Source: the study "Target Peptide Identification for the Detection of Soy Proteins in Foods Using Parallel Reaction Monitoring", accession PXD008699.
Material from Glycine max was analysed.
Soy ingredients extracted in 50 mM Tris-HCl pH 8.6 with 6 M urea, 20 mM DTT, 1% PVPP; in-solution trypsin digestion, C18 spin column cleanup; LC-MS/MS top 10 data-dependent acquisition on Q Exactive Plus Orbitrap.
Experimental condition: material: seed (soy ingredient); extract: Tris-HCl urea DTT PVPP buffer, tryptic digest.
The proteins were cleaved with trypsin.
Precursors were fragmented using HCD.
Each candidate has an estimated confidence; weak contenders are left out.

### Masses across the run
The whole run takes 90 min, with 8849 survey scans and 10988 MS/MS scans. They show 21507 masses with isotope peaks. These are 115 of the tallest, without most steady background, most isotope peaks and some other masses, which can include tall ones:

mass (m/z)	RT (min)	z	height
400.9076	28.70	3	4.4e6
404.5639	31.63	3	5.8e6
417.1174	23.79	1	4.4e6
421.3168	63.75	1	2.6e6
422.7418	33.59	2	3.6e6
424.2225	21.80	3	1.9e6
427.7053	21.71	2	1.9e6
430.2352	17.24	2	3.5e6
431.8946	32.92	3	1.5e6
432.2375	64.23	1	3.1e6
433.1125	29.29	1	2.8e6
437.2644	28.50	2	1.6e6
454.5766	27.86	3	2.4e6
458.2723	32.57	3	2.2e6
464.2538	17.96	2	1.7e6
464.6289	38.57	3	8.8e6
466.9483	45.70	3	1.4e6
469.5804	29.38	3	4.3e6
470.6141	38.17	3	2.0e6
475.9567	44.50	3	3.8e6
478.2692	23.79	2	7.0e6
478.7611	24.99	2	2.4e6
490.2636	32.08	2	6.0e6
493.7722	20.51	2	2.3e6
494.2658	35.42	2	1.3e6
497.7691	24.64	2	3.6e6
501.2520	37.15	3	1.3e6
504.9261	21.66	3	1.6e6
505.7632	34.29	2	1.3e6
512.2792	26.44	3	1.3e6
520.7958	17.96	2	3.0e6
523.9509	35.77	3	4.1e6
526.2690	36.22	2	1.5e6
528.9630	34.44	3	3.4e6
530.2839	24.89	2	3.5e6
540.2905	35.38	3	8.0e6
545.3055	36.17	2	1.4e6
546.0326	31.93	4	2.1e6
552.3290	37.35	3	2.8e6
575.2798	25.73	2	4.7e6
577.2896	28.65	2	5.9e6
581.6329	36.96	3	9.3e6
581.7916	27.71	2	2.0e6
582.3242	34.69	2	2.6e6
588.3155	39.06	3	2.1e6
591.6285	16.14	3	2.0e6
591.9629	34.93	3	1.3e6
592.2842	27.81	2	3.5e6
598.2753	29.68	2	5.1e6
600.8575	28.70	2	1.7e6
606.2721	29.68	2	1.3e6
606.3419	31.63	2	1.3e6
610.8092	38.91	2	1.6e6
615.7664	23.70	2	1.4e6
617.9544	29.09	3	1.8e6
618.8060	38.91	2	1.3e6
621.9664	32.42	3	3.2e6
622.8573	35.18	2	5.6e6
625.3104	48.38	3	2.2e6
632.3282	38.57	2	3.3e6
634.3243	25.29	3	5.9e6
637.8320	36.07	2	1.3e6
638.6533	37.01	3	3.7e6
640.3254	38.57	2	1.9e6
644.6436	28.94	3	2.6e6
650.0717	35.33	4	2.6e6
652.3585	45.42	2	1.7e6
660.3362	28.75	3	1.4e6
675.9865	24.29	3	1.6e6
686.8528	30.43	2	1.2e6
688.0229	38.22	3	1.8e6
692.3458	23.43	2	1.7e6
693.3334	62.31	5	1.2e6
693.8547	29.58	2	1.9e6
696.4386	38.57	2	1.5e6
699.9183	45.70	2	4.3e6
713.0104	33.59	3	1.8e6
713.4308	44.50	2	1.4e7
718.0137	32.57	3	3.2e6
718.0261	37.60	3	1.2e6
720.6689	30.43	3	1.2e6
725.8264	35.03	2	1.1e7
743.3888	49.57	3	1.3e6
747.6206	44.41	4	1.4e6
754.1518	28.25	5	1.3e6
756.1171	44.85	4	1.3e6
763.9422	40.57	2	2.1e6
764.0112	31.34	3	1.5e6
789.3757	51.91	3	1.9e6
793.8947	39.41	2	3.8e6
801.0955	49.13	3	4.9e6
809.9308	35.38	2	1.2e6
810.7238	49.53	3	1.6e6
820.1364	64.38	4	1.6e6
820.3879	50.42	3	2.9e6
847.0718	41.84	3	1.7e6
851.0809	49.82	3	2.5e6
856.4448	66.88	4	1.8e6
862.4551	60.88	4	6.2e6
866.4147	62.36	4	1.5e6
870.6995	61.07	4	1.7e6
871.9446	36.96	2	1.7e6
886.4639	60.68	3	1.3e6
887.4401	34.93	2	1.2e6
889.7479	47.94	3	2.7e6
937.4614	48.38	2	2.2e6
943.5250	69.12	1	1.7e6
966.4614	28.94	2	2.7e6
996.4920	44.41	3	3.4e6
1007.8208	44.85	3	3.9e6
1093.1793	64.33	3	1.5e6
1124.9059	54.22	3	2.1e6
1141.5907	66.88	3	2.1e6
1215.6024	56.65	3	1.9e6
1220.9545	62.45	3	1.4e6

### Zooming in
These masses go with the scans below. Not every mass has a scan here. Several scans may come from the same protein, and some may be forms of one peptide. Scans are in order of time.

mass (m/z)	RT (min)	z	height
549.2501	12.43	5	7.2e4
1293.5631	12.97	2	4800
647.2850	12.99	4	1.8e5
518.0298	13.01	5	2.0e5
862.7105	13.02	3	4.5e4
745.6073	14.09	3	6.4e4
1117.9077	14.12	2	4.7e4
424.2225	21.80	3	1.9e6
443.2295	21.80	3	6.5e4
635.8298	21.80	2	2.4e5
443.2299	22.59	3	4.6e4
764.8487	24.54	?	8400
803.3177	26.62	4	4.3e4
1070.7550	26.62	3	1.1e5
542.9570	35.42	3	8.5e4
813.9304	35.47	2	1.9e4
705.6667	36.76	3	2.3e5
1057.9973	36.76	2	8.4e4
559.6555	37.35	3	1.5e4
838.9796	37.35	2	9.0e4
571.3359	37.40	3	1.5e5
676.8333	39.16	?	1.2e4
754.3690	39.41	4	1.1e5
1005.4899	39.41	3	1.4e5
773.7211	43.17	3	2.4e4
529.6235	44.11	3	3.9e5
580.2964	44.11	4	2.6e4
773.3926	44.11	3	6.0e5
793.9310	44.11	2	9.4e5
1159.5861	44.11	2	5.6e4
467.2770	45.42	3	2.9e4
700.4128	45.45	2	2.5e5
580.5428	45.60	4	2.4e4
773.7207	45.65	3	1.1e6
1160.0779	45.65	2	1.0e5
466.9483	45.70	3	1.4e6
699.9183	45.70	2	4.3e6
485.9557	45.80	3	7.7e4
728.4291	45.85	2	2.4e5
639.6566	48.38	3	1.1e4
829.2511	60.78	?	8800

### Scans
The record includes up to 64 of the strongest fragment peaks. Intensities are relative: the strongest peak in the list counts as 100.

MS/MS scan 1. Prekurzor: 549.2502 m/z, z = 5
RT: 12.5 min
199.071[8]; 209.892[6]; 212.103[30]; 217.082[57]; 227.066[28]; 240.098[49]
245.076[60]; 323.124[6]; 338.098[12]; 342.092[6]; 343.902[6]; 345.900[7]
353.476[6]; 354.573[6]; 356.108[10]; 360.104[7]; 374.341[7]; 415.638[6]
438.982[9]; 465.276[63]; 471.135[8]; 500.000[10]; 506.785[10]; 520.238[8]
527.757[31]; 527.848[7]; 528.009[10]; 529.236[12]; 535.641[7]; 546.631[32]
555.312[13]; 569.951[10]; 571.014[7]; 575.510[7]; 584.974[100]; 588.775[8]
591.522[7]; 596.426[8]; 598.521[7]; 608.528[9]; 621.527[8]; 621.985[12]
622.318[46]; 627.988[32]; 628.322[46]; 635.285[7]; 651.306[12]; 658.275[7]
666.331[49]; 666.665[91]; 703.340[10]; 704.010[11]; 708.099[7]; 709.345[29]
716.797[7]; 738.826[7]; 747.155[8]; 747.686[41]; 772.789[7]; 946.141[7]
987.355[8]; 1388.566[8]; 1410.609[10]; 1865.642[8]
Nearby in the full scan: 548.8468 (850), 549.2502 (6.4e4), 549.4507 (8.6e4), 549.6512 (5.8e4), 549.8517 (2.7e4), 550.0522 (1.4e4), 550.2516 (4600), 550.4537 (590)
Putative IDs: no peptide assigned

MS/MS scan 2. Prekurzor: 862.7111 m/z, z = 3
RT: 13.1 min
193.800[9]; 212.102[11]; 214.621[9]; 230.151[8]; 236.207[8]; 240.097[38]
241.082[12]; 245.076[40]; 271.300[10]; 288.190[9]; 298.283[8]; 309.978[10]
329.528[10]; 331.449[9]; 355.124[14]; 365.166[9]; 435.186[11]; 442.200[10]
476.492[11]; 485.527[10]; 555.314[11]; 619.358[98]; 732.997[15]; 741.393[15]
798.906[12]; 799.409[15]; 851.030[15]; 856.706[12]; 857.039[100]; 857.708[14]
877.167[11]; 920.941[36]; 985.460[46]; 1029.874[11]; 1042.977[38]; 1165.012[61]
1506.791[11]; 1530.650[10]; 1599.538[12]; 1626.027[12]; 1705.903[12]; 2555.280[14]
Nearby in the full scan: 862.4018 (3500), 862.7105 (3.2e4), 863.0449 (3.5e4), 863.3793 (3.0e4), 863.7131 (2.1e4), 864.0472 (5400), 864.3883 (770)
Putative IDs:
#1 EQDEDEDEDEDKPRPSRPSQGK 0.90
Peak identities: 240.097 (b2-18) | 241.082 (b2-17) | 245.076 (internal-DE) | 355.124 (b3-18) | 555.314 (y10^2+) | 619.358 (y11^2+) | 741.393 (y13^2+) | 798.906 (y14^2+) | 799.409 (y14^2+ isotope) | 856.706 (parent-18^3+) | 857.039 (parent-17^3+) | 920.941 (y16^2+) | 985.460 (y17^2+) | 1042.977 (y18^2+) | 1165.012 (y20^2+)

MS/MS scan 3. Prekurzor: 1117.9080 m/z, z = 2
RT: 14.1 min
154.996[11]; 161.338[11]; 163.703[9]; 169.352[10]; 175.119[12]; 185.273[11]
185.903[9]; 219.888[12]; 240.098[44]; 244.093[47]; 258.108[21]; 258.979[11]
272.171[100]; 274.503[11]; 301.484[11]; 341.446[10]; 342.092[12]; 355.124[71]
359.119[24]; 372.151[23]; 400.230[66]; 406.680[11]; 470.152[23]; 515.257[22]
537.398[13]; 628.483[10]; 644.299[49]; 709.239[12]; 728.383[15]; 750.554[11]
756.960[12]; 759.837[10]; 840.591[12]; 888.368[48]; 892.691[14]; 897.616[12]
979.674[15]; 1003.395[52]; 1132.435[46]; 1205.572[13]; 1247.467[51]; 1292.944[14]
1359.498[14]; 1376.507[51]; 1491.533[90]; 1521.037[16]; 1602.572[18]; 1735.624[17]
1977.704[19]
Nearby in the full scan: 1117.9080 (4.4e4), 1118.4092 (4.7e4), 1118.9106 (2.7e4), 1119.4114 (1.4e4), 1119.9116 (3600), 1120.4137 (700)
Putative IDs:
#1 EQDQDQDEDEDEDEDQPR 0.98
Peak identities: 175.119 (y1) | 240.098 (b2-18) | 244.093 (internal-QD) | 258.108 (b2) | 272.171 (y2) | 355.124 (b3-18) | 359.119 (internal-DQD) | 372.151 (internal-QDQ) | 400.230 (y3) | 515.257 (y4) | 644.299 (y5) | 888.368 (y7) | 1003.395 (y8) | 1132.435 (y9) | 1247.467 (y10) | 1376.507 (y11) | 1491.533 (y12) | 1602.572 (y13-17) | 1977.704 (y16)

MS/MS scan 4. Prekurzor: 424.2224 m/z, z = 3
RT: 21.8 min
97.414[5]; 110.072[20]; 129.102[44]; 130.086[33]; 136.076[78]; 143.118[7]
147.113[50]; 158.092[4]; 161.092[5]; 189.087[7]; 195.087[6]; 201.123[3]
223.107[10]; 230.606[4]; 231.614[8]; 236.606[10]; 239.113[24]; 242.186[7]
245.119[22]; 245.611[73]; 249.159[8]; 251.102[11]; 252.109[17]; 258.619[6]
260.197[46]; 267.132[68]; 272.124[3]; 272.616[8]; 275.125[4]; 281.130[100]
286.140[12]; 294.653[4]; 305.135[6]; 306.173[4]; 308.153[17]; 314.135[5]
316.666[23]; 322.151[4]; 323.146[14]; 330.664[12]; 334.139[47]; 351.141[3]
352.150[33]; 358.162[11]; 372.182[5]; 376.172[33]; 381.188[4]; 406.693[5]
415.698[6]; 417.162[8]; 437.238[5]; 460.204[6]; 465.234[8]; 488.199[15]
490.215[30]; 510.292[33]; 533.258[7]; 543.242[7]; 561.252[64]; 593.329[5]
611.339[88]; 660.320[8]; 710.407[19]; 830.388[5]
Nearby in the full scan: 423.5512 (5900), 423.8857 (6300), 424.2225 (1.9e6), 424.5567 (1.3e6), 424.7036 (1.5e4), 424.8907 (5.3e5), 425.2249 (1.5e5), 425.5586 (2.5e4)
Putative IDs:
#1 THHNAVTSYLK 0.99
Peak identities: 110.072 (imm H) | 129.102 (y1-18) | 130.086 (y1-17) | 136.076 (imm Y) | 147.113 (y1) | 161.092 (internal-TS-28) | 189.087 (internal-TS) | 201.123 (internal-VT) | 223.107 (internal-SY-28) | 236.606 (b4-18^2+) | 239.113 (b2) | 242.186 (y2-18) | 245.611 (b4^2+) | 251.102 (internal-SY) | 252.109 (internal-HN) | 260.197 (y2) | 272.124 (b5-18^2+) | 272.616 (b5-17^2+) | 275.125 (internal-HH) | 281.130 (b5^2+) | 306.173 (y5^2+) | 322.151 (b6-17^2+) | 323.146 (internal-HNA) | 330.664 (b6^2+) | 334.139 (internal-TSY-18) | 352.150 (internal-TSY) | 358.162 (b3-18) | 372.182 (b7-18^2+) | 376.172 (b3) | 381.188 (b7^2+) | 415.698 (b8-18^2+) | 460.204 (internal-HHNA) | 465.234 (internal-TSYL) | 490.215 (b4) | 510.292 (y4) | 533.258 (a5) | 543.242 (b5-18) | 561.252 (b5) | 593.329 (y5-18) | 611.339 (y5) | 660.320 (b6) | 710.407 (y6) | 830.388 (b8-18)

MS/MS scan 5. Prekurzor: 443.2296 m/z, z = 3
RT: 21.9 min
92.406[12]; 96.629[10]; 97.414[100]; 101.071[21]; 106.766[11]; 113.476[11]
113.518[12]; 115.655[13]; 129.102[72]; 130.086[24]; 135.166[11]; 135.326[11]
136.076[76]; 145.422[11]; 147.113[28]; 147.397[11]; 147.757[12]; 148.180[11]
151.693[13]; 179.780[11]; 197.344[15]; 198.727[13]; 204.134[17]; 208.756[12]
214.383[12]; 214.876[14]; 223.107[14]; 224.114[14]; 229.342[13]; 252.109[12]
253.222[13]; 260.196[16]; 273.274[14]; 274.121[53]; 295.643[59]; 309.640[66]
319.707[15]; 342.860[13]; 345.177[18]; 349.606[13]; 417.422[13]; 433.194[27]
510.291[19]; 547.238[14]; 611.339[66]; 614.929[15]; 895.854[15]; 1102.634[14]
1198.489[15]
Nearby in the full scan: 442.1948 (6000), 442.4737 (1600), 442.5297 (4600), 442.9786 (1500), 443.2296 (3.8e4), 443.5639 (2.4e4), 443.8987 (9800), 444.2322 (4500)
Putative IDs:
#1 [Carbamidomethyl]-THHNAVTSYLK 0.35
#2 THH[Carbamidomethyl]NAVTSYLK 0.20
#3 TH[Carbamidomethyl]HNAVTSYLK 0.20
Positional isomers that this scan does not fully resolve.
Peak identities (best match): 129.102 (y1-18) | 130.086 (y1-17) | 136.076 (imm Y) | 147.113 (y1) | 260.196 (y2) | 274.121 (b4^2+) | 309.640 (b5^2+) | 433.194 (b3) | 510.291 (y4) | 547.238 (b4) | 611.339 (y5)

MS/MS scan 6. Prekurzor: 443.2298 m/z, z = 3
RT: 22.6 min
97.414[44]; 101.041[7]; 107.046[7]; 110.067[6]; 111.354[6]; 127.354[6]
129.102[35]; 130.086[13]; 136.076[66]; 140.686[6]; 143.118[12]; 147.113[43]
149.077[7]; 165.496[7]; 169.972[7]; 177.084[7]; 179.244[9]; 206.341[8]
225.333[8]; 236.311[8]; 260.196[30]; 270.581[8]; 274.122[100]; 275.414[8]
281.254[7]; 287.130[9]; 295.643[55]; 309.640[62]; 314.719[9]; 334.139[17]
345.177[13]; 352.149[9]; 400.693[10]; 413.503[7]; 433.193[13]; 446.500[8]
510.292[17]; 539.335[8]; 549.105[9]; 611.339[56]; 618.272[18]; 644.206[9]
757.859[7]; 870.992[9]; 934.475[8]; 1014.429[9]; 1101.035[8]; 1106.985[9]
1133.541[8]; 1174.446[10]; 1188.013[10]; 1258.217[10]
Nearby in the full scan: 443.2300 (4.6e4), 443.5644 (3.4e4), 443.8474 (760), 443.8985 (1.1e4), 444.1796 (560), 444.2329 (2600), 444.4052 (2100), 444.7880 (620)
Putative IDs:
#1 [Carbamidomethyl]-THHNAVTSYLK 0.25
#2 THH[Carbamidomethyl]NAVTSYLK 0.25
#3 TH[Carbamidomethyl]HNAVTSYLK 0.25
Positional isomers that this scan does not fully resolve.
Peak identities (best match): 129.102 (y1-18) | 130.086 (y1-17) | 136.076 (imm Y) | 147.113 (y1) | 260.196 (y2) | 274.122 (b4^2+) | 309.640 (b5^2+) | 334.139 (internal-TSY-18) | 352.149 (internal-TSY) | 400.693 (b7-18^2+) | 433.193 (b3) | 510.292 (y4) | 611.339 (y5) | 618.272 (b5)

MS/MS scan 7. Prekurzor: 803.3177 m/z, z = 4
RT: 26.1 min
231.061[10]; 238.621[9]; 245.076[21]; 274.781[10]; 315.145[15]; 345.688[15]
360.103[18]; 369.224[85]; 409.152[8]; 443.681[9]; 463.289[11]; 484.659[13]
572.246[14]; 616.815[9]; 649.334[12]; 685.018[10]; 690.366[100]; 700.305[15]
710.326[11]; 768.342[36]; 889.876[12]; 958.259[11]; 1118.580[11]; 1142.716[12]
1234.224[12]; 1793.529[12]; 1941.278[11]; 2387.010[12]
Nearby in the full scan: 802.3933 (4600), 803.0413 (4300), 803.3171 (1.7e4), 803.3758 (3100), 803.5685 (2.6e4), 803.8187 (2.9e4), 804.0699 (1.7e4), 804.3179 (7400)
Putative IDs:
#1 WQEQQDEDEDEDEDDEDEQIPSHPPR 0.90
Peak identities: 231.061 (internal-DD) | 245.076 (internal-DE) | 315.145 (b2) | 345.688 (y6^2+) | 360.103 (internal-DED) | 369.224 (y3) | 572.246 (b4) | 690.366 (y6) | 700.305 (b5) | 710.326 (y12^2+) | 889.876 (y15^2+)

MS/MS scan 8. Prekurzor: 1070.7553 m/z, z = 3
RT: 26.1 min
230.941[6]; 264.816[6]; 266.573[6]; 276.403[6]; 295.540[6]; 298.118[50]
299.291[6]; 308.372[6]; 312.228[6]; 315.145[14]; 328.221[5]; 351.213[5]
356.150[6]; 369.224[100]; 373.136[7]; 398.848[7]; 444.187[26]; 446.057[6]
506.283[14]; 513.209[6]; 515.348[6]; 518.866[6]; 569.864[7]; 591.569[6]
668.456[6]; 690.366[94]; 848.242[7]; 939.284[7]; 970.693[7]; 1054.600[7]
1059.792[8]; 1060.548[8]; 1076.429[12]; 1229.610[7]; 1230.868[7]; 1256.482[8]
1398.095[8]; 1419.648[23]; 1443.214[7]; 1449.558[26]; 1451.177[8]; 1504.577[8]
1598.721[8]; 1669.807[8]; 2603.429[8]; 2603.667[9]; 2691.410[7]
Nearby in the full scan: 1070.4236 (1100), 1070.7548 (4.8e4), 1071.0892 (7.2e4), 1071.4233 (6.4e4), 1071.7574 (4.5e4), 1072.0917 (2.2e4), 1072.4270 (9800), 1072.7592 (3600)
The same neutral mass as scan 7, at another charge and at about the same time. Shared peaks include scan 7's b2, y3 and y6.
Putative IDs:
#1 WQEQQDEDEDEDEDDEDEQIPSHPPR 0.90
Peak identities: 298.118 (b2-17) | 315.145 (b2) | 351.213 (y3-18) | 369.224 (y3) | 373.136 (internal-QDE) | 444.187 (b3) | 506.283 (y4) | 690.366 (y6) | 1060.548 (y9) | 1076.429 (y18^2+) | 1419.648 (y12)

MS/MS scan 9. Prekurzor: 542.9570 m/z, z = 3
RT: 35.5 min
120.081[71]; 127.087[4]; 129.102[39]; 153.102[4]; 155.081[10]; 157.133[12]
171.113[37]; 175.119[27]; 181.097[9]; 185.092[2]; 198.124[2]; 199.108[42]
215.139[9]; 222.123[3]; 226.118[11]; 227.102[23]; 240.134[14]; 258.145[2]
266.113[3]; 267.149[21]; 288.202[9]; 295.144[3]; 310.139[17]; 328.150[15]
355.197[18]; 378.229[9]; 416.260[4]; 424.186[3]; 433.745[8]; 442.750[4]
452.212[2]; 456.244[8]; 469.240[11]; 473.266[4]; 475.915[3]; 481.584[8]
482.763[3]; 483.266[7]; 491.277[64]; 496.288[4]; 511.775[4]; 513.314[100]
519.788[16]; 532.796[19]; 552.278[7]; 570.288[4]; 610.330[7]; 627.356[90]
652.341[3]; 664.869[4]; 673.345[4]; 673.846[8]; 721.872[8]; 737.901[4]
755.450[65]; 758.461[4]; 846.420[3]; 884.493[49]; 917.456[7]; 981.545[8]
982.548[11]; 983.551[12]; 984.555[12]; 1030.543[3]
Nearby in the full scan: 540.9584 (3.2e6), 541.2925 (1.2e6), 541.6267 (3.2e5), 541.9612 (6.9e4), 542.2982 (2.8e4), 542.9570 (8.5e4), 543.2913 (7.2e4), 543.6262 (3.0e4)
Putative IDs:
#1 AIPSEVLAH[Carbamidomethyl]SYNLR 0.40
Peak identities: 157.133 (a2) | 175.119 (y1) | 288.202 (y2) | 481.584 (y12^3+) | 652.341 (y5) | 673.345 (y11^2+) | 721.872 (y12^2+) | 846.420 (y6) | 917.456 (y7) | 1030.543 (y8)

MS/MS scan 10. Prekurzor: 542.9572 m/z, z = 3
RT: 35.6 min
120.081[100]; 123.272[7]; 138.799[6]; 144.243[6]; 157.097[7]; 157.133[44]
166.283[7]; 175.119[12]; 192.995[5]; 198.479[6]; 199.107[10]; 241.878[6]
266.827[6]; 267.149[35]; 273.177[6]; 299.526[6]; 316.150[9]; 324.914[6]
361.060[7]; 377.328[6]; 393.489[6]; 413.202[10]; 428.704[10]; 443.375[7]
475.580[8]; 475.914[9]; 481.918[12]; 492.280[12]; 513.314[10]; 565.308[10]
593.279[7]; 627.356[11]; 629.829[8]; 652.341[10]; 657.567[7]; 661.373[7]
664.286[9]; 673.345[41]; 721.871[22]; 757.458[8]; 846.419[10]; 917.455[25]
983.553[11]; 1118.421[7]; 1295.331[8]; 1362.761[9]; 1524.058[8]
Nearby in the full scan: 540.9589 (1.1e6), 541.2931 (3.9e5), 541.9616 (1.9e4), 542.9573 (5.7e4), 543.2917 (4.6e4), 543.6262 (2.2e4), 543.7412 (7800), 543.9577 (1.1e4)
Putative IDs:
#1 AIPSEVLAH[Carbamidomethyl]SYNLR 0.90
Peak identities: 157.133 (a2) | 175.119 (y1) | 316.150 (internal-SEV) | 413.202 (internal-PSEV) | 565.308 (y4) | 629.829 (y10^2+) | 652.341 (y5) | 673.345 (y11^2+) | 721.871 (y12^2+) | 846.419 (y6) | 917.455 (y7)

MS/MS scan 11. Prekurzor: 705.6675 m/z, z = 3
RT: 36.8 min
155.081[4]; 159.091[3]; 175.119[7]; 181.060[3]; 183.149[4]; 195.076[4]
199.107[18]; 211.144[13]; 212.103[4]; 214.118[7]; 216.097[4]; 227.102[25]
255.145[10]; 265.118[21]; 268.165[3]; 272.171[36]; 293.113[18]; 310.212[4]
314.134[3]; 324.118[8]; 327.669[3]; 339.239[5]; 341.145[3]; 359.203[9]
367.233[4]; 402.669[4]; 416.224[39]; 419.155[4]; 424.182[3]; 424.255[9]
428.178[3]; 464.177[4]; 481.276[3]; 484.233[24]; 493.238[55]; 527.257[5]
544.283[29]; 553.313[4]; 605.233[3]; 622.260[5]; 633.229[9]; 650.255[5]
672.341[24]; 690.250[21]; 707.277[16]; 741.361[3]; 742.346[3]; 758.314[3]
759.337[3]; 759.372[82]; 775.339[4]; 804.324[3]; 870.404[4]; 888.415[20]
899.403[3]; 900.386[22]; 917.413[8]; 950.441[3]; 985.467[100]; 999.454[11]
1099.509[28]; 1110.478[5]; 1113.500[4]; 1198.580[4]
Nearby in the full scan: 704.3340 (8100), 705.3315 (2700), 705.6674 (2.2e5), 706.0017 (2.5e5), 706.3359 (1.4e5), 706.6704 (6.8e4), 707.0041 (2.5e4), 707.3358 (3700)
Putative IDs:
#1 YEGNWGPLVNPESQQGSPR 0.99
Peak identities: 155.081 (internal-GP) | 159.091 (imm W) | 175.119 (y1) | 183.149 (internal-PL-28) | 199.107 (internal-PE-28) | 211.144 (internal-PL) | 212.103 (internal-NP) | 214.118 (internal-VN) | 216.097 (internal-SQ) | 227.102 (internal-PE) | 255.145 (y2-17) | 265.118 (a2) | 268.165 (internal-GPL) | 272.171 (y2) | 293.113 (b2) | 310.212 (internal-PLV) | 314.134 (internal-PES) | 327.669 (y6-18^2+) | 341.145 (internal-NPE) | 359.203 (y3) | 367.233 (internal-GPLV) | 416.224 (y4) | 424.255 (internal-PLVN) | 428.178 (internal-NPES) | 464.177 (b4) | 484.233 (y9-18^2+) | 493.238 (y9^2+) | 527.257 (y5-17) | 544.283 (y5) | 622.260 (a5) | 633.229 (b5-17) | 650.255 (b5) | 672.341 (y6) | 690.250 (b6-17) | 707.277 (b6) | 741.361 (y7-18) | 742.346 (y7-17) | 759.372 (y7) | 804.324 (b7) | 870.404 (y8-18) | 888.415 (y8) | 899.403 (b8-18) | 900.386 (b8-17) | 917.413 (b8) | 985.467 (y9) | 999.454 (b9-17) | 1099.509 (y10) | 1113.500 (b10-17) | 1198.580 (y11)

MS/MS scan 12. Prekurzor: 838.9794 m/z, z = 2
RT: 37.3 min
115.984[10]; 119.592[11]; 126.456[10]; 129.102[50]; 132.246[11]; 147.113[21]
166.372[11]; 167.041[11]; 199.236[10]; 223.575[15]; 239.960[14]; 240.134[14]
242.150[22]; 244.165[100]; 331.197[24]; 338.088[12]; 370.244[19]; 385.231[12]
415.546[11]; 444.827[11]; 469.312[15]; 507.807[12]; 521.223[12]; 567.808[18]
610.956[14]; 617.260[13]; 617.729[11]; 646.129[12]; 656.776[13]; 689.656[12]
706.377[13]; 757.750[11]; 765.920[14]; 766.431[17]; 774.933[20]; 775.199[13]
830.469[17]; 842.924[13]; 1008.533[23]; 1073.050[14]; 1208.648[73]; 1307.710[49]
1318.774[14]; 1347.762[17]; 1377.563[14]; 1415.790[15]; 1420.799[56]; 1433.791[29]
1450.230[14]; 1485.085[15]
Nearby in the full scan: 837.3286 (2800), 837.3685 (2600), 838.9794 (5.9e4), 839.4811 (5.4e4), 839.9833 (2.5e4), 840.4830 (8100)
Putative IDs:
#1 KQIVTVEGGLSVISPK with a sodium ion in place of a proton (+21.982 Da) (unlocalised) 0.90
Peak identities: 129.102 (y1-18) | 147.113 (y1) | 240.134 (b2-17) | 242.150 (internal-QI) | 244.165 (y2) | 331.197 (y3) | 370.244 (b3) | 469.312 (b4) | 567.808 (b11^2+) | 765.920 (b15^2+) | 774.933 (y15^2+) | 830.469 (parent-17^2+) | 1008.533 (y10) | 1208.648 (y12) | 1307.710 (y13) | 1415.790 (b14-18) | 1420.799 (y14) | 1433.791 (b14)

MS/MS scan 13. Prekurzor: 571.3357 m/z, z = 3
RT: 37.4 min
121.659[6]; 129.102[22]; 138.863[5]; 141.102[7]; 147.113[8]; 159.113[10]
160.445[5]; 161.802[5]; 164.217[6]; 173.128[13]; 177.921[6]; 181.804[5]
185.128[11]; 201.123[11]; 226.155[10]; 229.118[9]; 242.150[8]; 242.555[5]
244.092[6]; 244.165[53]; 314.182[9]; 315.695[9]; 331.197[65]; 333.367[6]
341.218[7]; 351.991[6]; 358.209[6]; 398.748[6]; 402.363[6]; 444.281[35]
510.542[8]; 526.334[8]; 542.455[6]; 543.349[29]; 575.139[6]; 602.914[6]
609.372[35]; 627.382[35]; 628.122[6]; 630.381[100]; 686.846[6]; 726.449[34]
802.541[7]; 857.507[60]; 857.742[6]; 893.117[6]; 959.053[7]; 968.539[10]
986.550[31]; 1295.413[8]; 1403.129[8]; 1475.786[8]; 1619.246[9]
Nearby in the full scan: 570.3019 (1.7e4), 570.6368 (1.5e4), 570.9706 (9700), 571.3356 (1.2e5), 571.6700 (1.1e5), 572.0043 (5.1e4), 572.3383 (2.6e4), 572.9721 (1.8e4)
Against scan 12, this peptide measures about 35.04 Da heavier. The peaks in common include scan 12's y1, y2 and y3.
Putative IDs:
#1 [Carbamidomethyl]-KQIVTVEGGLSVISPK 0.55
#2 K[Carbamidomethyl]QIVTVEGGLSVISPK 0.15
Positional isomers that this scan does not fully resolve.
Peak identities (best match): 129.102 (y1-18) | 147.113 (y1) | 173.128 (internal-VT-28) | 201.123 (internal-VT) | 226.155 (y2-18) | 229.118 (internal-VE) | 242.150 (internal-QI) | 244.092 (internal-EGG) | 244.165 (y2) | 314.182 (b2) | 315.695 (y6^2+) | 331.197 (y3) | 341.218 (internal-QIV) | 444.281 (y4) | 526.334 (b4) | 543.349 (y5) | 609.372 (b5-18) | 627.382 (b5) | 630.381 (y6) | 726.449 (b6) | 857.507 (y9) | 968.539 (y10-18) | 986.550 (y10)

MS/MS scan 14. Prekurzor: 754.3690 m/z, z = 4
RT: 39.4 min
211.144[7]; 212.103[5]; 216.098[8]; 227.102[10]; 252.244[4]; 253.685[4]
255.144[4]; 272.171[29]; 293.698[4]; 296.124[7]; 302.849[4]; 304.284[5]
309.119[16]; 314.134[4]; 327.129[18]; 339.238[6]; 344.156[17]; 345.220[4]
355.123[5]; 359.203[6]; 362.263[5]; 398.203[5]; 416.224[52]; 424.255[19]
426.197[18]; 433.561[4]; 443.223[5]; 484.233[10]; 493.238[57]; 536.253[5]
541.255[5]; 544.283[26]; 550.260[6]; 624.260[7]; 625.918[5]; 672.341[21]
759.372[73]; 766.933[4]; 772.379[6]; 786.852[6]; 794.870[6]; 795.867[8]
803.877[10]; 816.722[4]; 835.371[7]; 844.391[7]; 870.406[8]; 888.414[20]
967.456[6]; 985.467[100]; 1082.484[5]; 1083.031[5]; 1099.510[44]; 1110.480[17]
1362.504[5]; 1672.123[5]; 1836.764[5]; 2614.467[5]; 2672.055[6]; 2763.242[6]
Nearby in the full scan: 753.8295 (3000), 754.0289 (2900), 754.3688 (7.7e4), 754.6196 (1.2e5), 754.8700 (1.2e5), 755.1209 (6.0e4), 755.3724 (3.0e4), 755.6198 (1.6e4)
Compared with scan 11, the neutral mass is about 899.47 Da heavier. Shared peaks include scan 11's y4, y5, y6, y7, y8, y9, y9^2+ and y10.
Putative IDs:
#1 QSQVSELKYEGNWGPLVNPESQQGSPR 0.99
Peak identities: 211.144 (internal-PL) | 212.103 (internal-NP) | 216.098 (b2) | 227.102 (internal-PE) | 255.144 (y2-17) | 272.171 (y2) | 296.124 (internal-PES-18) | 314.134 (internal-PES) | 327.129 (b3-17) | 344.156 (b3) | 359.203 (y3) | 416.224 (y4) | 424.255 (internal-PLVN) | 426.197 (b4-17) | 443.223 (b4) | 484.233 (y9-18^2+) | 493.238 (y9^2+) | 541.255 (y10-18^2+) | 544.283 (y5) | 550.260 (y10^2+) | 672.341 (y6) | 759.372 (y7) | 772.379 (b7) | 794.870 (b14-18^2+) | 803.877 (b14^2+) | 870.406 (y8-18) | 888.414 (y8) | 967.456 (y9-18) | 985.467 (y9) | 1082.484 (y10-17) | 1099.510 (y10)

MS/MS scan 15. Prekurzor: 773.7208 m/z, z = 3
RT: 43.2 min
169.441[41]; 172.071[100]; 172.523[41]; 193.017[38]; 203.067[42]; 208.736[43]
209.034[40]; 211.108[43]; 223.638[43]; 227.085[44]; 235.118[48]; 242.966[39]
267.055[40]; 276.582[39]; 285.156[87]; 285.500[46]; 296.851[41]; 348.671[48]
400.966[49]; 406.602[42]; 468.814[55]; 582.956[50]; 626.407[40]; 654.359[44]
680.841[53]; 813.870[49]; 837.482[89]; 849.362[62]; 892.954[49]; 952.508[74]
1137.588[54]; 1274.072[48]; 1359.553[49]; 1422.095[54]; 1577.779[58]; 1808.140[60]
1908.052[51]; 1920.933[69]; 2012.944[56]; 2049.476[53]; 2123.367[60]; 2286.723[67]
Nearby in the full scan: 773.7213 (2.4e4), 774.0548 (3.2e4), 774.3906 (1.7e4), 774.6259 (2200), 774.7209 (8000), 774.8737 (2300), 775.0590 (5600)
Putative IDs:
#1 NGIYSPHWNLNAN[Deamidated]SVIYVTR 0.90
Peak identities: 172.071 (b2) | 285.156 (b3) | 837.482 (y7) | 892.954 (y15^2+) | 952.508 (y8) | 1137.588 (y10)

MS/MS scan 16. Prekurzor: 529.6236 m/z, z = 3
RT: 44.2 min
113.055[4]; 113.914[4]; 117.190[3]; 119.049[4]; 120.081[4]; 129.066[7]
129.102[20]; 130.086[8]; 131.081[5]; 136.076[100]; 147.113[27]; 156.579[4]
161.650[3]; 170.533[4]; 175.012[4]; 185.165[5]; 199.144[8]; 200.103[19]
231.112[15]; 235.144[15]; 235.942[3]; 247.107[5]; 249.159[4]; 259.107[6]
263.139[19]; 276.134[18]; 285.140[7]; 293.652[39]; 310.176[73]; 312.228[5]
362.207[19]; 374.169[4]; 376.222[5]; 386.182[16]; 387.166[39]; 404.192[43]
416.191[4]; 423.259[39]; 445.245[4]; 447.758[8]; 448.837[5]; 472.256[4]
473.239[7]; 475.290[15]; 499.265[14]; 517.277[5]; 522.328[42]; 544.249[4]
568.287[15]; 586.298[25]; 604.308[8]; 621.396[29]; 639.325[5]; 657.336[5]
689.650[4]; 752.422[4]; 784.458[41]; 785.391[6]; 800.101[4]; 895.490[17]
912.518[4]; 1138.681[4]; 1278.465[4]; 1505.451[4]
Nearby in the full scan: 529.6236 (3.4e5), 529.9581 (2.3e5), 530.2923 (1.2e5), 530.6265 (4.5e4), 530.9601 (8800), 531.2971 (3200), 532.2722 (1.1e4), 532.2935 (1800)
Putative IDs:
#1 QFQLSAQYVVLYK 0.99
Peak identities: 120.081 (imm F) | 129.102 (y1-18) | 130.086 (y1-17) | 136.076 (imm Y) | 147.113 (y1) | 199.144 (internal-VV) | 200.103 (internal-AQ) | 235.144 (internal-YV-28) | 259.107 (b2-17) | 263.139 (internal-YV) | 276.134 (b2) | 310.176 (y2) | 312.228 (internal-VVL) | 362.207 (internal-YVV) | 376.222 (internal-VLY) | 386.182 (b3-18) | 387.166 (b3-17) | 404.192 (b3) | 423.259 (y3) | 475.290 (internal-YVVL) | 499.265 (b4-18) | 517.277 (b4) | 522.328 (y4) | 586.298 (b5-18) | 604.308 (b5) | 621.396 (y5) | 657.336 (b6-18) | 784.458 (y6) | 785.391 (b7-18) | 895.490 (y7-17) | 912.518 (y7)

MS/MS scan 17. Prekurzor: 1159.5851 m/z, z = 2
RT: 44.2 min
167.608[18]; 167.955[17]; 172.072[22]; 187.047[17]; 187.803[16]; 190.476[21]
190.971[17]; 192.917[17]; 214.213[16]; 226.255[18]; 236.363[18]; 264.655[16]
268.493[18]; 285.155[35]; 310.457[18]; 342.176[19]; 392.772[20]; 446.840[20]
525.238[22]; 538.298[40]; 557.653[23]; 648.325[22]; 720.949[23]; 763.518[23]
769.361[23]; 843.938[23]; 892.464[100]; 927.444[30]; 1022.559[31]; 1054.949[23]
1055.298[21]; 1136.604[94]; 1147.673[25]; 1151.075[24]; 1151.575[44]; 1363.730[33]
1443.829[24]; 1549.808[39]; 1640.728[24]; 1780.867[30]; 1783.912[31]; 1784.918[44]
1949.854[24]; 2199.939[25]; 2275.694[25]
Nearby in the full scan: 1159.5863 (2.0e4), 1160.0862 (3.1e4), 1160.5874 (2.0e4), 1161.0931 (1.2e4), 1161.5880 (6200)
Compared with scan 15, the neutral mass is about 0.98 Da lighter. Shared peaks include that scan's b2 and b3. Moved by the same mass, divided by the ion's charge: scan 15's y10 to 1136.604, y15^2+ to 892.464.
Putative IDs:
#1 NGIYSPHWNLNANSVIYVTR 0.90
Peak identities: 172.072 (b2) | 285.155 (b3) | 342.176 (internal-NLN) | 538.298 (y4) | 648.325 (internal-PHWNL) | 769.361 (b7) | 843.938 (y14^2+) | 892.464 (y15^2+) | 1022.559 (y9) | 1136.604 (y10) | 1151.075 (parent-17^2+) | 1151.575 (parent-17^2+ isotope) | 1363.730 (y12) | 1549.808 (y13) | 1780.867 (b16) | 1783.912 (y15) | 1784.918 (y15 isotope)

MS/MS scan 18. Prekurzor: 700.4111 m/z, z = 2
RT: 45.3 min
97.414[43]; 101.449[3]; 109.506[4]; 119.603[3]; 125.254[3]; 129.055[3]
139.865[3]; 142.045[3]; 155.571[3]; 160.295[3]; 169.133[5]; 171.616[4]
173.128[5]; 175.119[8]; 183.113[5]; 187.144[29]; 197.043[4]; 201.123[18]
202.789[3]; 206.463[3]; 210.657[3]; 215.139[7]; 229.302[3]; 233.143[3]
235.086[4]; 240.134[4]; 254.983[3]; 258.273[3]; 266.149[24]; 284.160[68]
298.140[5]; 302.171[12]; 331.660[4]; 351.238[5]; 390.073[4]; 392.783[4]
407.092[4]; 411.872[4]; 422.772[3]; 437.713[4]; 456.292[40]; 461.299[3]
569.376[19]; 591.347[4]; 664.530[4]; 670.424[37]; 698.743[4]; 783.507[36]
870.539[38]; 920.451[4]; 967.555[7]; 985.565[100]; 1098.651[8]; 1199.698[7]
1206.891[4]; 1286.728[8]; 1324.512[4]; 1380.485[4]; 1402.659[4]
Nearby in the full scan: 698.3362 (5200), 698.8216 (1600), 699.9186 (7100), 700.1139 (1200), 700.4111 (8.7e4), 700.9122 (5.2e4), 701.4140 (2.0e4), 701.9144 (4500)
Putative IDs:
#1 ISTLN[Deamidated]SLTLPALR 0.99
Peak identities: 173.128 (a2) | 175.119 (y1) | 183.113 (b2-18) | 187.144 (internal-TL-28) | 201.123 (b2) | 215.139 (internal-TL) | 284.160 (b3-18) | 302.171 (b3) | 456.292 (y4) | 569.376 (y5) | 591.347 (y11-18^2+) | 670.424 (y6) | 783.507 (y7) | 870.539 (y8) | 967.555 (y9-18) | 985.565 (y9) | 1098.651 (y10) | 1199.698 (y11) | 1286.728 (y12)

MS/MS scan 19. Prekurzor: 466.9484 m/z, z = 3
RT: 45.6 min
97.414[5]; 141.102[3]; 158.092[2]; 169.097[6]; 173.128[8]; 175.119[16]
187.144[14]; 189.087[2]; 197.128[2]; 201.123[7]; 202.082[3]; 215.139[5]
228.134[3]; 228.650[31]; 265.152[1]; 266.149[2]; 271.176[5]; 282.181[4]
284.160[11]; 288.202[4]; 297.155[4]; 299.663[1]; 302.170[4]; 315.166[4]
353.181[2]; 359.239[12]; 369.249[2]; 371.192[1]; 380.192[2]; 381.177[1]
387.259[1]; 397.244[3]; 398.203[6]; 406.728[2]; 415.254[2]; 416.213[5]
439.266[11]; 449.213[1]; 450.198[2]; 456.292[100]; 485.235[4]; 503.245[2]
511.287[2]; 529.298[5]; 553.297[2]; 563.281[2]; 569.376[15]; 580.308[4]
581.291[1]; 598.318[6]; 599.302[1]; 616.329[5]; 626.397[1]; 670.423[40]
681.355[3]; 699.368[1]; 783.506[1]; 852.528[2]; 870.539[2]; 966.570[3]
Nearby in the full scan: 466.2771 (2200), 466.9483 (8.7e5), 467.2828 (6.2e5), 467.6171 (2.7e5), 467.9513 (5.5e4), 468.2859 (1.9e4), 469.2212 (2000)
Compared with scan 18, the neutral mass is about 0.98 Da lighter. Recurring here: that scan's b2, b3, y1, y4, y5, y6, y7 and y8.
Putative IDs:
#1 ISTLNSLTLPALR 0.99
Peak identities: 141.102 (internal-PA-28) | 158.092 (y1-17) | 169.097 (internal-PA) | 173.128 (a2) | 175.119 (y1) | 187.144 (internal-TL-28) | 189.087 (internal-ST) | 197.128 (internal-TL-18) | 201.123 (b2) | 202.082 (internal-NS) | 215.139 (internal-TL) | 228.134 (internal-LN) | 228.650 (y4^2+) | 271.176 (y2-17) | 282.181 (internal-LPA) | 284.160 (b3-18) | 288.202 (y2) | 297.155 (internal-LNS-18) | 302.170 (b3) | 315.166 (internal-LNS) | 359.239 (y3) | 387.259 (a4) | 397.244 (b4-18) | 415.254 (b4) | 416.213 (internal-STLN) | 439.266 (y4-17) | 456.292 (y4) | 511.287 (b5-18) | 529.298 (b5) | 569.376 (y5) | 598.318 (b6-18) | 599.302 (b6-17) | 616.329 (b6) | 670.423 (y6) | 783.506 (y7) | 852.528 (y8-18) | 870.539 (y8) | 966.570 (y9-18)

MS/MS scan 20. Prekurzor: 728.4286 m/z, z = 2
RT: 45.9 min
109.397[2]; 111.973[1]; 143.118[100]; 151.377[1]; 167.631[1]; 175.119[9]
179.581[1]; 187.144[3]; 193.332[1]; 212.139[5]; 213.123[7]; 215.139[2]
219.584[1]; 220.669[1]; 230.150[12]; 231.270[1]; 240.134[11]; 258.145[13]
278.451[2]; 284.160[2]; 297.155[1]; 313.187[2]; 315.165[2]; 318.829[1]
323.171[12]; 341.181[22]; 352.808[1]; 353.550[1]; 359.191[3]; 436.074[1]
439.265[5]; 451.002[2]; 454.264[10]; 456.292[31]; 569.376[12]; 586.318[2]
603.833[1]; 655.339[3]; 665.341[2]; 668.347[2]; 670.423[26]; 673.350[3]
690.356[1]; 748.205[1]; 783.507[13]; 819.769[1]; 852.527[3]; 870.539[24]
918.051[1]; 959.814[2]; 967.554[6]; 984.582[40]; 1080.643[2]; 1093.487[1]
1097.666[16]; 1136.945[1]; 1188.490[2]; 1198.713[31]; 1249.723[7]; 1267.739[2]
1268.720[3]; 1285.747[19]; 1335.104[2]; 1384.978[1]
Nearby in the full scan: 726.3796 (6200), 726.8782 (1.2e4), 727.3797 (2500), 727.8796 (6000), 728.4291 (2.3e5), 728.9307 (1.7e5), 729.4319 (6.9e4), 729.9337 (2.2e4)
Compared with scan 19, this peptide measures about 57.02 Da heavier. Recurring here: scan 19's y1, y4, y5, y6, y7 and y8. Shifted by that mass: scan 19's b2 to 258.145, b3 to 359.191, b5 to 586.318, b6 to 673.350.
Putative IDs:
#1 [Carbamidomethyl]-ISTLNSLTLPALR 0.80
Peak identities: 143.118 (a1) | 175.119 (y1) | 187.144 (internal-TL-28) | 215.139 (internal-TL) | 230.150 (a2) | 240.134 (b2-18) | 258.145 (b2) | 297.155 (internal-LNS-18) | 315.165 (internal-LNS) | 341.181 (b3-18) | 359.191 (b3) | 439.265 (y4-17) | 454.264 (b4-18) | 456.292 (y4) | 569.376 (y5) | 586.318 (b5) | 655.339 (b6-18) | 670.423 (y6) | 673.350 (b6) | 783.507 (y7) | 852.527 (y8-18) | 870.539 (y8) | 967.554 (y9-17) | 984.582 (y9) | 1080.643 (y10-17) | 1097.666 (y10) | 1198.713 (y11) | 1267.739 (y12-18) | 1268.720 (y12-17) | 1285.747 (y12)

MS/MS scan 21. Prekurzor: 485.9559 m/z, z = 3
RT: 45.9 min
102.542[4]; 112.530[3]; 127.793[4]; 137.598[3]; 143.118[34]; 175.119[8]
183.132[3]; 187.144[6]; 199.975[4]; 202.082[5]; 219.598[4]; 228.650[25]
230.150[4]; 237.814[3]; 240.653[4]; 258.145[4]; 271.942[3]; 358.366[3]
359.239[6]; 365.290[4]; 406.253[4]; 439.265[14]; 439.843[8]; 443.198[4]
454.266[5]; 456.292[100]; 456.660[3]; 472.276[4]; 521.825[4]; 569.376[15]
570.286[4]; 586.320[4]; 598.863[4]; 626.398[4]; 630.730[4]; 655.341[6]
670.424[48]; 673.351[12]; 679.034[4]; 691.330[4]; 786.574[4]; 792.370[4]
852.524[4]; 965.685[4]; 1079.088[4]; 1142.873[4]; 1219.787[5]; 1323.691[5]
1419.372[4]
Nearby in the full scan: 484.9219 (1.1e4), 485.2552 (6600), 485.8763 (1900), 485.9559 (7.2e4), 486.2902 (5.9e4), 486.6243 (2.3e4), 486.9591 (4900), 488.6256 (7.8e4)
Against scan 19, this peptide measures about 57.02 Da heavier. The peaks in common include scan 19's y1, y3, y4, y4^2+, y5 and y6. Shifted by that mass: scan 19's b2 to 258.145, b4 to 472.276, b5 to 586.320, b6 to 673.351.
Putative IDs:
#1 [Carbamidomethyl]-ISTLNSLTLPALR 0.75
Peak identities: 143.118 (a1) | 175.119 (y1) | 202.082 (internal-NS) | 228.650 (y4^2+) | 230.150 (a2) | 258.145 (b2) | 359.239 (y3) | 439.265 (y4-17) | 454.266 (b4-18) | 456.292 (y4) | 472.276 (b4) | 569.376 (y5) | 586.320 (b5) | 655.341 (b6-18) | 670.424 (y6) | 673.351 (b6) | 852.524 (y8-18)

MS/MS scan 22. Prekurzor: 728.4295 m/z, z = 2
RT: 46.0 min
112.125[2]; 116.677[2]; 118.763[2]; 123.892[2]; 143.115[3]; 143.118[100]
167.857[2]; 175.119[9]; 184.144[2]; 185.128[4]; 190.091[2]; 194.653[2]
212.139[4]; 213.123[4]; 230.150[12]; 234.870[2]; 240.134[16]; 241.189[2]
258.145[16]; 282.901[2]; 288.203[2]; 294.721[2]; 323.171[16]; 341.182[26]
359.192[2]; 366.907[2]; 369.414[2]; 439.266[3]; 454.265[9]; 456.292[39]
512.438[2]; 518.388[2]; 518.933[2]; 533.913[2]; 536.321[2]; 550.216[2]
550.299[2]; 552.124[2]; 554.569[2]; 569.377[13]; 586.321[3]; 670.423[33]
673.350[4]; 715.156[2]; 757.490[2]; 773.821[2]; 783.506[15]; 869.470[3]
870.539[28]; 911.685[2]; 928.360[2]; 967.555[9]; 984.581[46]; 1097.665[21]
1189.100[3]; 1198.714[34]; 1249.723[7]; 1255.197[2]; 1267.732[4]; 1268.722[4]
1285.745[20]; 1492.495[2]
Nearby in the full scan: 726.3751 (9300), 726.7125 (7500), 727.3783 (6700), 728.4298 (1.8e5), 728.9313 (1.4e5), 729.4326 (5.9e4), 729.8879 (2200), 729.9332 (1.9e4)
Relative to scan 19, this peptide measures about 57.02 Da heavier. Recurring here: scan 19's y1, y2, y4, y5, y6, y7 and y8. Moved by the same mass: scan 19's b2 to 258.145, b3 to 359.192, b5 to 586.321, b6 to 673.350.
Putative IDs:
#1 [Carbamidomethyl]-ISTLNSLTLPALR 0.80
Peak identities: 143.118 (a1) | 175.119 (y1) | 185.128 (internal-AL) | 230.150 (a2) | 240.134 (b2-18) | 258.145 (b2) | 288.203 (y2) | 341.182 (b3-18) | 359.192 (b3) | 439.266 (y4-17) | 454.265 (b4-18) | 456.292 (y4) | 569.377 (y5) | 586.321 (b5) | 670.423 (y6) | 673.350 (b6) | 783.506 (y7) | 869.470 (b8-18) | 870.539 (y8) | 967.555 (y9-17) | 984.581 (y9) | 1097.665 (y10) | 1198.714 (y11) | 1267.732 (y12-18) | 1268.722 (y12-17) | 1285.745 (y12)

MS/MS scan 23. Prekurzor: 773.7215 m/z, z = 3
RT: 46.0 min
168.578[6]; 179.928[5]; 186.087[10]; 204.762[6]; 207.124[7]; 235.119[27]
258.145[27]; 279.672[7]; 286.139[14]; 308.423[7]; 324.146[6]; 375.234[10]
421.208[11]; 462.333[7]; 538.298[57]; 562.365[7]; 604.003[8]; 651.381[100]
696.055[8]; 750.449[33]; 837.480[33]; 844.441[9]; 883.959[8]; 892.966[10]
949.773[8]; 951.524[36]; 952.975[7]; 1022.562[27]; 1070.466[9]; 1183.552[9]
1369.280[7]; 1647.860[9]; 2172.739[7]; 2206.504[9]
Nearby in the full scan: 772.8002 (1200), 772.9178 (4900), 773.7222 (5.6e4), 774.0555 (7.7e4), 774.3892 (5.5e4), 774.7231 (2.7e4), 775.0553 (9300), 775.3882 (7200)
Relative to scan 17, this peptide measures about 0.99 Da heavier. Shared peaks include scan 17's y4 and y9. Moved by the same mass: scan 17's b3 to 286.139.
Putative IDs:
#1 N[Deamidated]GIYSPHWNLNANSVIYVTR 0.95
Peak identities: 186.087 (internal-NA) | 207.124 (internal-PH-28) | 235.119 (internal-PH) | 258.145 (a3) | 286.139 (b3) | 324.146 (internal-HW) | 375.234 (y3) | 421.208 (internal-GIYS) | 538.298 (y4) | 651.381 (y5) | 750.449 (y6) | 837.480 (y7) | 951.524 (y8) | 1022.562 (y9) | 1070.466 (b9) | 1183.552 (b10)

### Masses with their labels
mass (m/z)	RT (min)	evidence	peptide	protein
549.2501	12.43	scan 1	unknown	-
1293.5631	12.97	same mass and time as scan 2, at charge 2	EQDEDEDEDEDKPRPSRPSQGK	GY4
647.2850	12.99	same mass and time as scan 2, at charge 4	EQDEDEDEDEDKPRPSRPSQGK	GY4
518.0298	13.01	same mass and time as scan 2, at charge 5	EQDEDEDEDEDKPRPSRPSQGK	GY4
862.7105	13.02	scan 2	EQDEDEDEDEDKPRPSRPSQGK	GY4
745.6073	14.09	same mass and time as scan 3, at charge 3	EQDQDQDEDEDEDEDQPR	GY4
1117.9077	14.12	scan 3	EQDQDQDEDEDEDEDQPR	GY4
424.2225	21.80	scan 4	THHNAVTSYLK	GY4
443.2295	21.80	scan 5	[Carbamidomethyl]-THHNAVTSYLK (only a guess)	GY4, if the peptide is right
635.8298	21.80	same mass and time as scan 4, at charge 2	THHNAVTSYLK	GY4
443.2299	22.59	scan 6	[Carbamidomethyl]-THHNAVTSYLK (only a guess)	GY4, if the peptide is right
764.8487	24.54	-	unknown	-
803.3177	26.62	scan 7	WQEQQDEDEDEDEDDEDEQIPSHPPR	GY4
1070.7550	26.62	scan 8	WQEQQDEDEDEDEDDEDEQIPSHPPR	GY4
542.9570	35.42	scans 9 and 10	AIPSEVLAH[Carbamidomethyl]SYNLR	GY4
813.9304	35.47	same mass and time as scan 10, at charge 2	AIPSEVLAH[Carbamidomethyl]SYNLR	GY4
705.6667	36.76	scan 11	YEGNWGPLVNPESQQGSPR	GY4
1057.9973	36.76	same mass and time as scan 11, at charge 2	YEGNWGPLVNPESQQGSPR	GY4
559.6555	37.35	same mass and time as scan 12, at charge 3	KQIVTVEGGLSVISPK with a sodium ion in place of a proton (+21.982 Da); the site is not settled	GY4 (or a close relative)
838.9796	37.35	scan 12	KQIVTVEGGLSVISPK with a sodium ion in place of a proton (+21.982 Da); the site is not settled	GY4 (or a close relative)
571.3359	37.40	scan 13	[Carbamidomethyl]-KQIVTVEGGLSVISPK (uncertain)	GY4 (or a close relative), if the peptide is right
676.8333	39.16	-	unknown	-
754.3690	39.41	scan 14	QSQVSELKYEGNWGPLVNPESQQGSPR	GY4
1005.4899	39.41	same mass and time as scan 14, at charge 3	QSQVSELKYEGNWGPLVNPESQQGSPR	GY4
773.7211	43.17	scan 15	NGIYSPHWNLNAN[Deamidated]SVIYVTR	GY4
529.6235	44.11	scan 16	QFQLSAQYVVLYK	GY4
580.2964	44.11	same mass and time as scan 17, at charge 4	NGIYSPHWNLNANSVIYVTR	GY4
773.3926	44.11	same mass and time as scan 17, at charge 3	NGIYSPHWNLNANSVIYVTR	GY4
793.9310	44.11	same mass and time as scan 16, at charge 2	QFQLSAQYVVLYK	GY4
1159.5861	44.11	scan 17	NGIYSPHWNLNANSVIYVTR	GY4
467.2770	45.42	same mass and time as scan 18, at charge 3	ISTLN[Deamidated]SLTLPALR	GY4 (or a close relative)
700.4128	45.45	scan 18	ISTLN[Deamidated]SLTLPALR	GY4 (or a close relative)
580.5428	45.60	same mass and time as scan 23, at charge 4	N[Deamidated]GIYSPHWNLNANSVIYVTR	GY4
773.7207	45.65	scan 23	N[Deamidated]GIYSPHWNLNANSVIYVTR	GY4
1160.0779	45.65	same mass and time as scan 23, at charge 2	N[Deamidated]GIYSPHWNLNANSVIYVTR	GY4
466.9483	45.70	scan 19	ISTLNSLTLPALR	GY4 (or a close relative)
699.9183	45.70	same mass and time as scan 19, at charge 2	ISTLNSLTLPALR	GY4 (or a close relative)
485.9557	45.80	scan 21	[Carbamidomethyl]-ISTLNSLTLPALR (uncertain)	GY4 (or a close relative), if the peptide is right
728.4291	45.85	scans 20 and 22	[Carbamidomethyl]-ISTLNSLTLPALR (uncertain)	GY4 (or a close relative), if the peptide is right
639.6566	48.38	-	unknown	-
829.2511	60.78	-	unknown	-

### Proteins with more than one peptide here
- Scans 2, 3, 4, 7, 8, 10, 11, 12, 14, 15, 16, 17, 18, 19 and 23: 11 peptides of Glycinin G4 (GY4, P02858). These scans cover residues 260-301, 309-330, 332-349, 409-454, 504-514 and 519-559 of its 563 residues. 2 of the peptides could also come from a close relative. Scans 5, 6, 9, 13, 20, 21 and 22 may belong here too.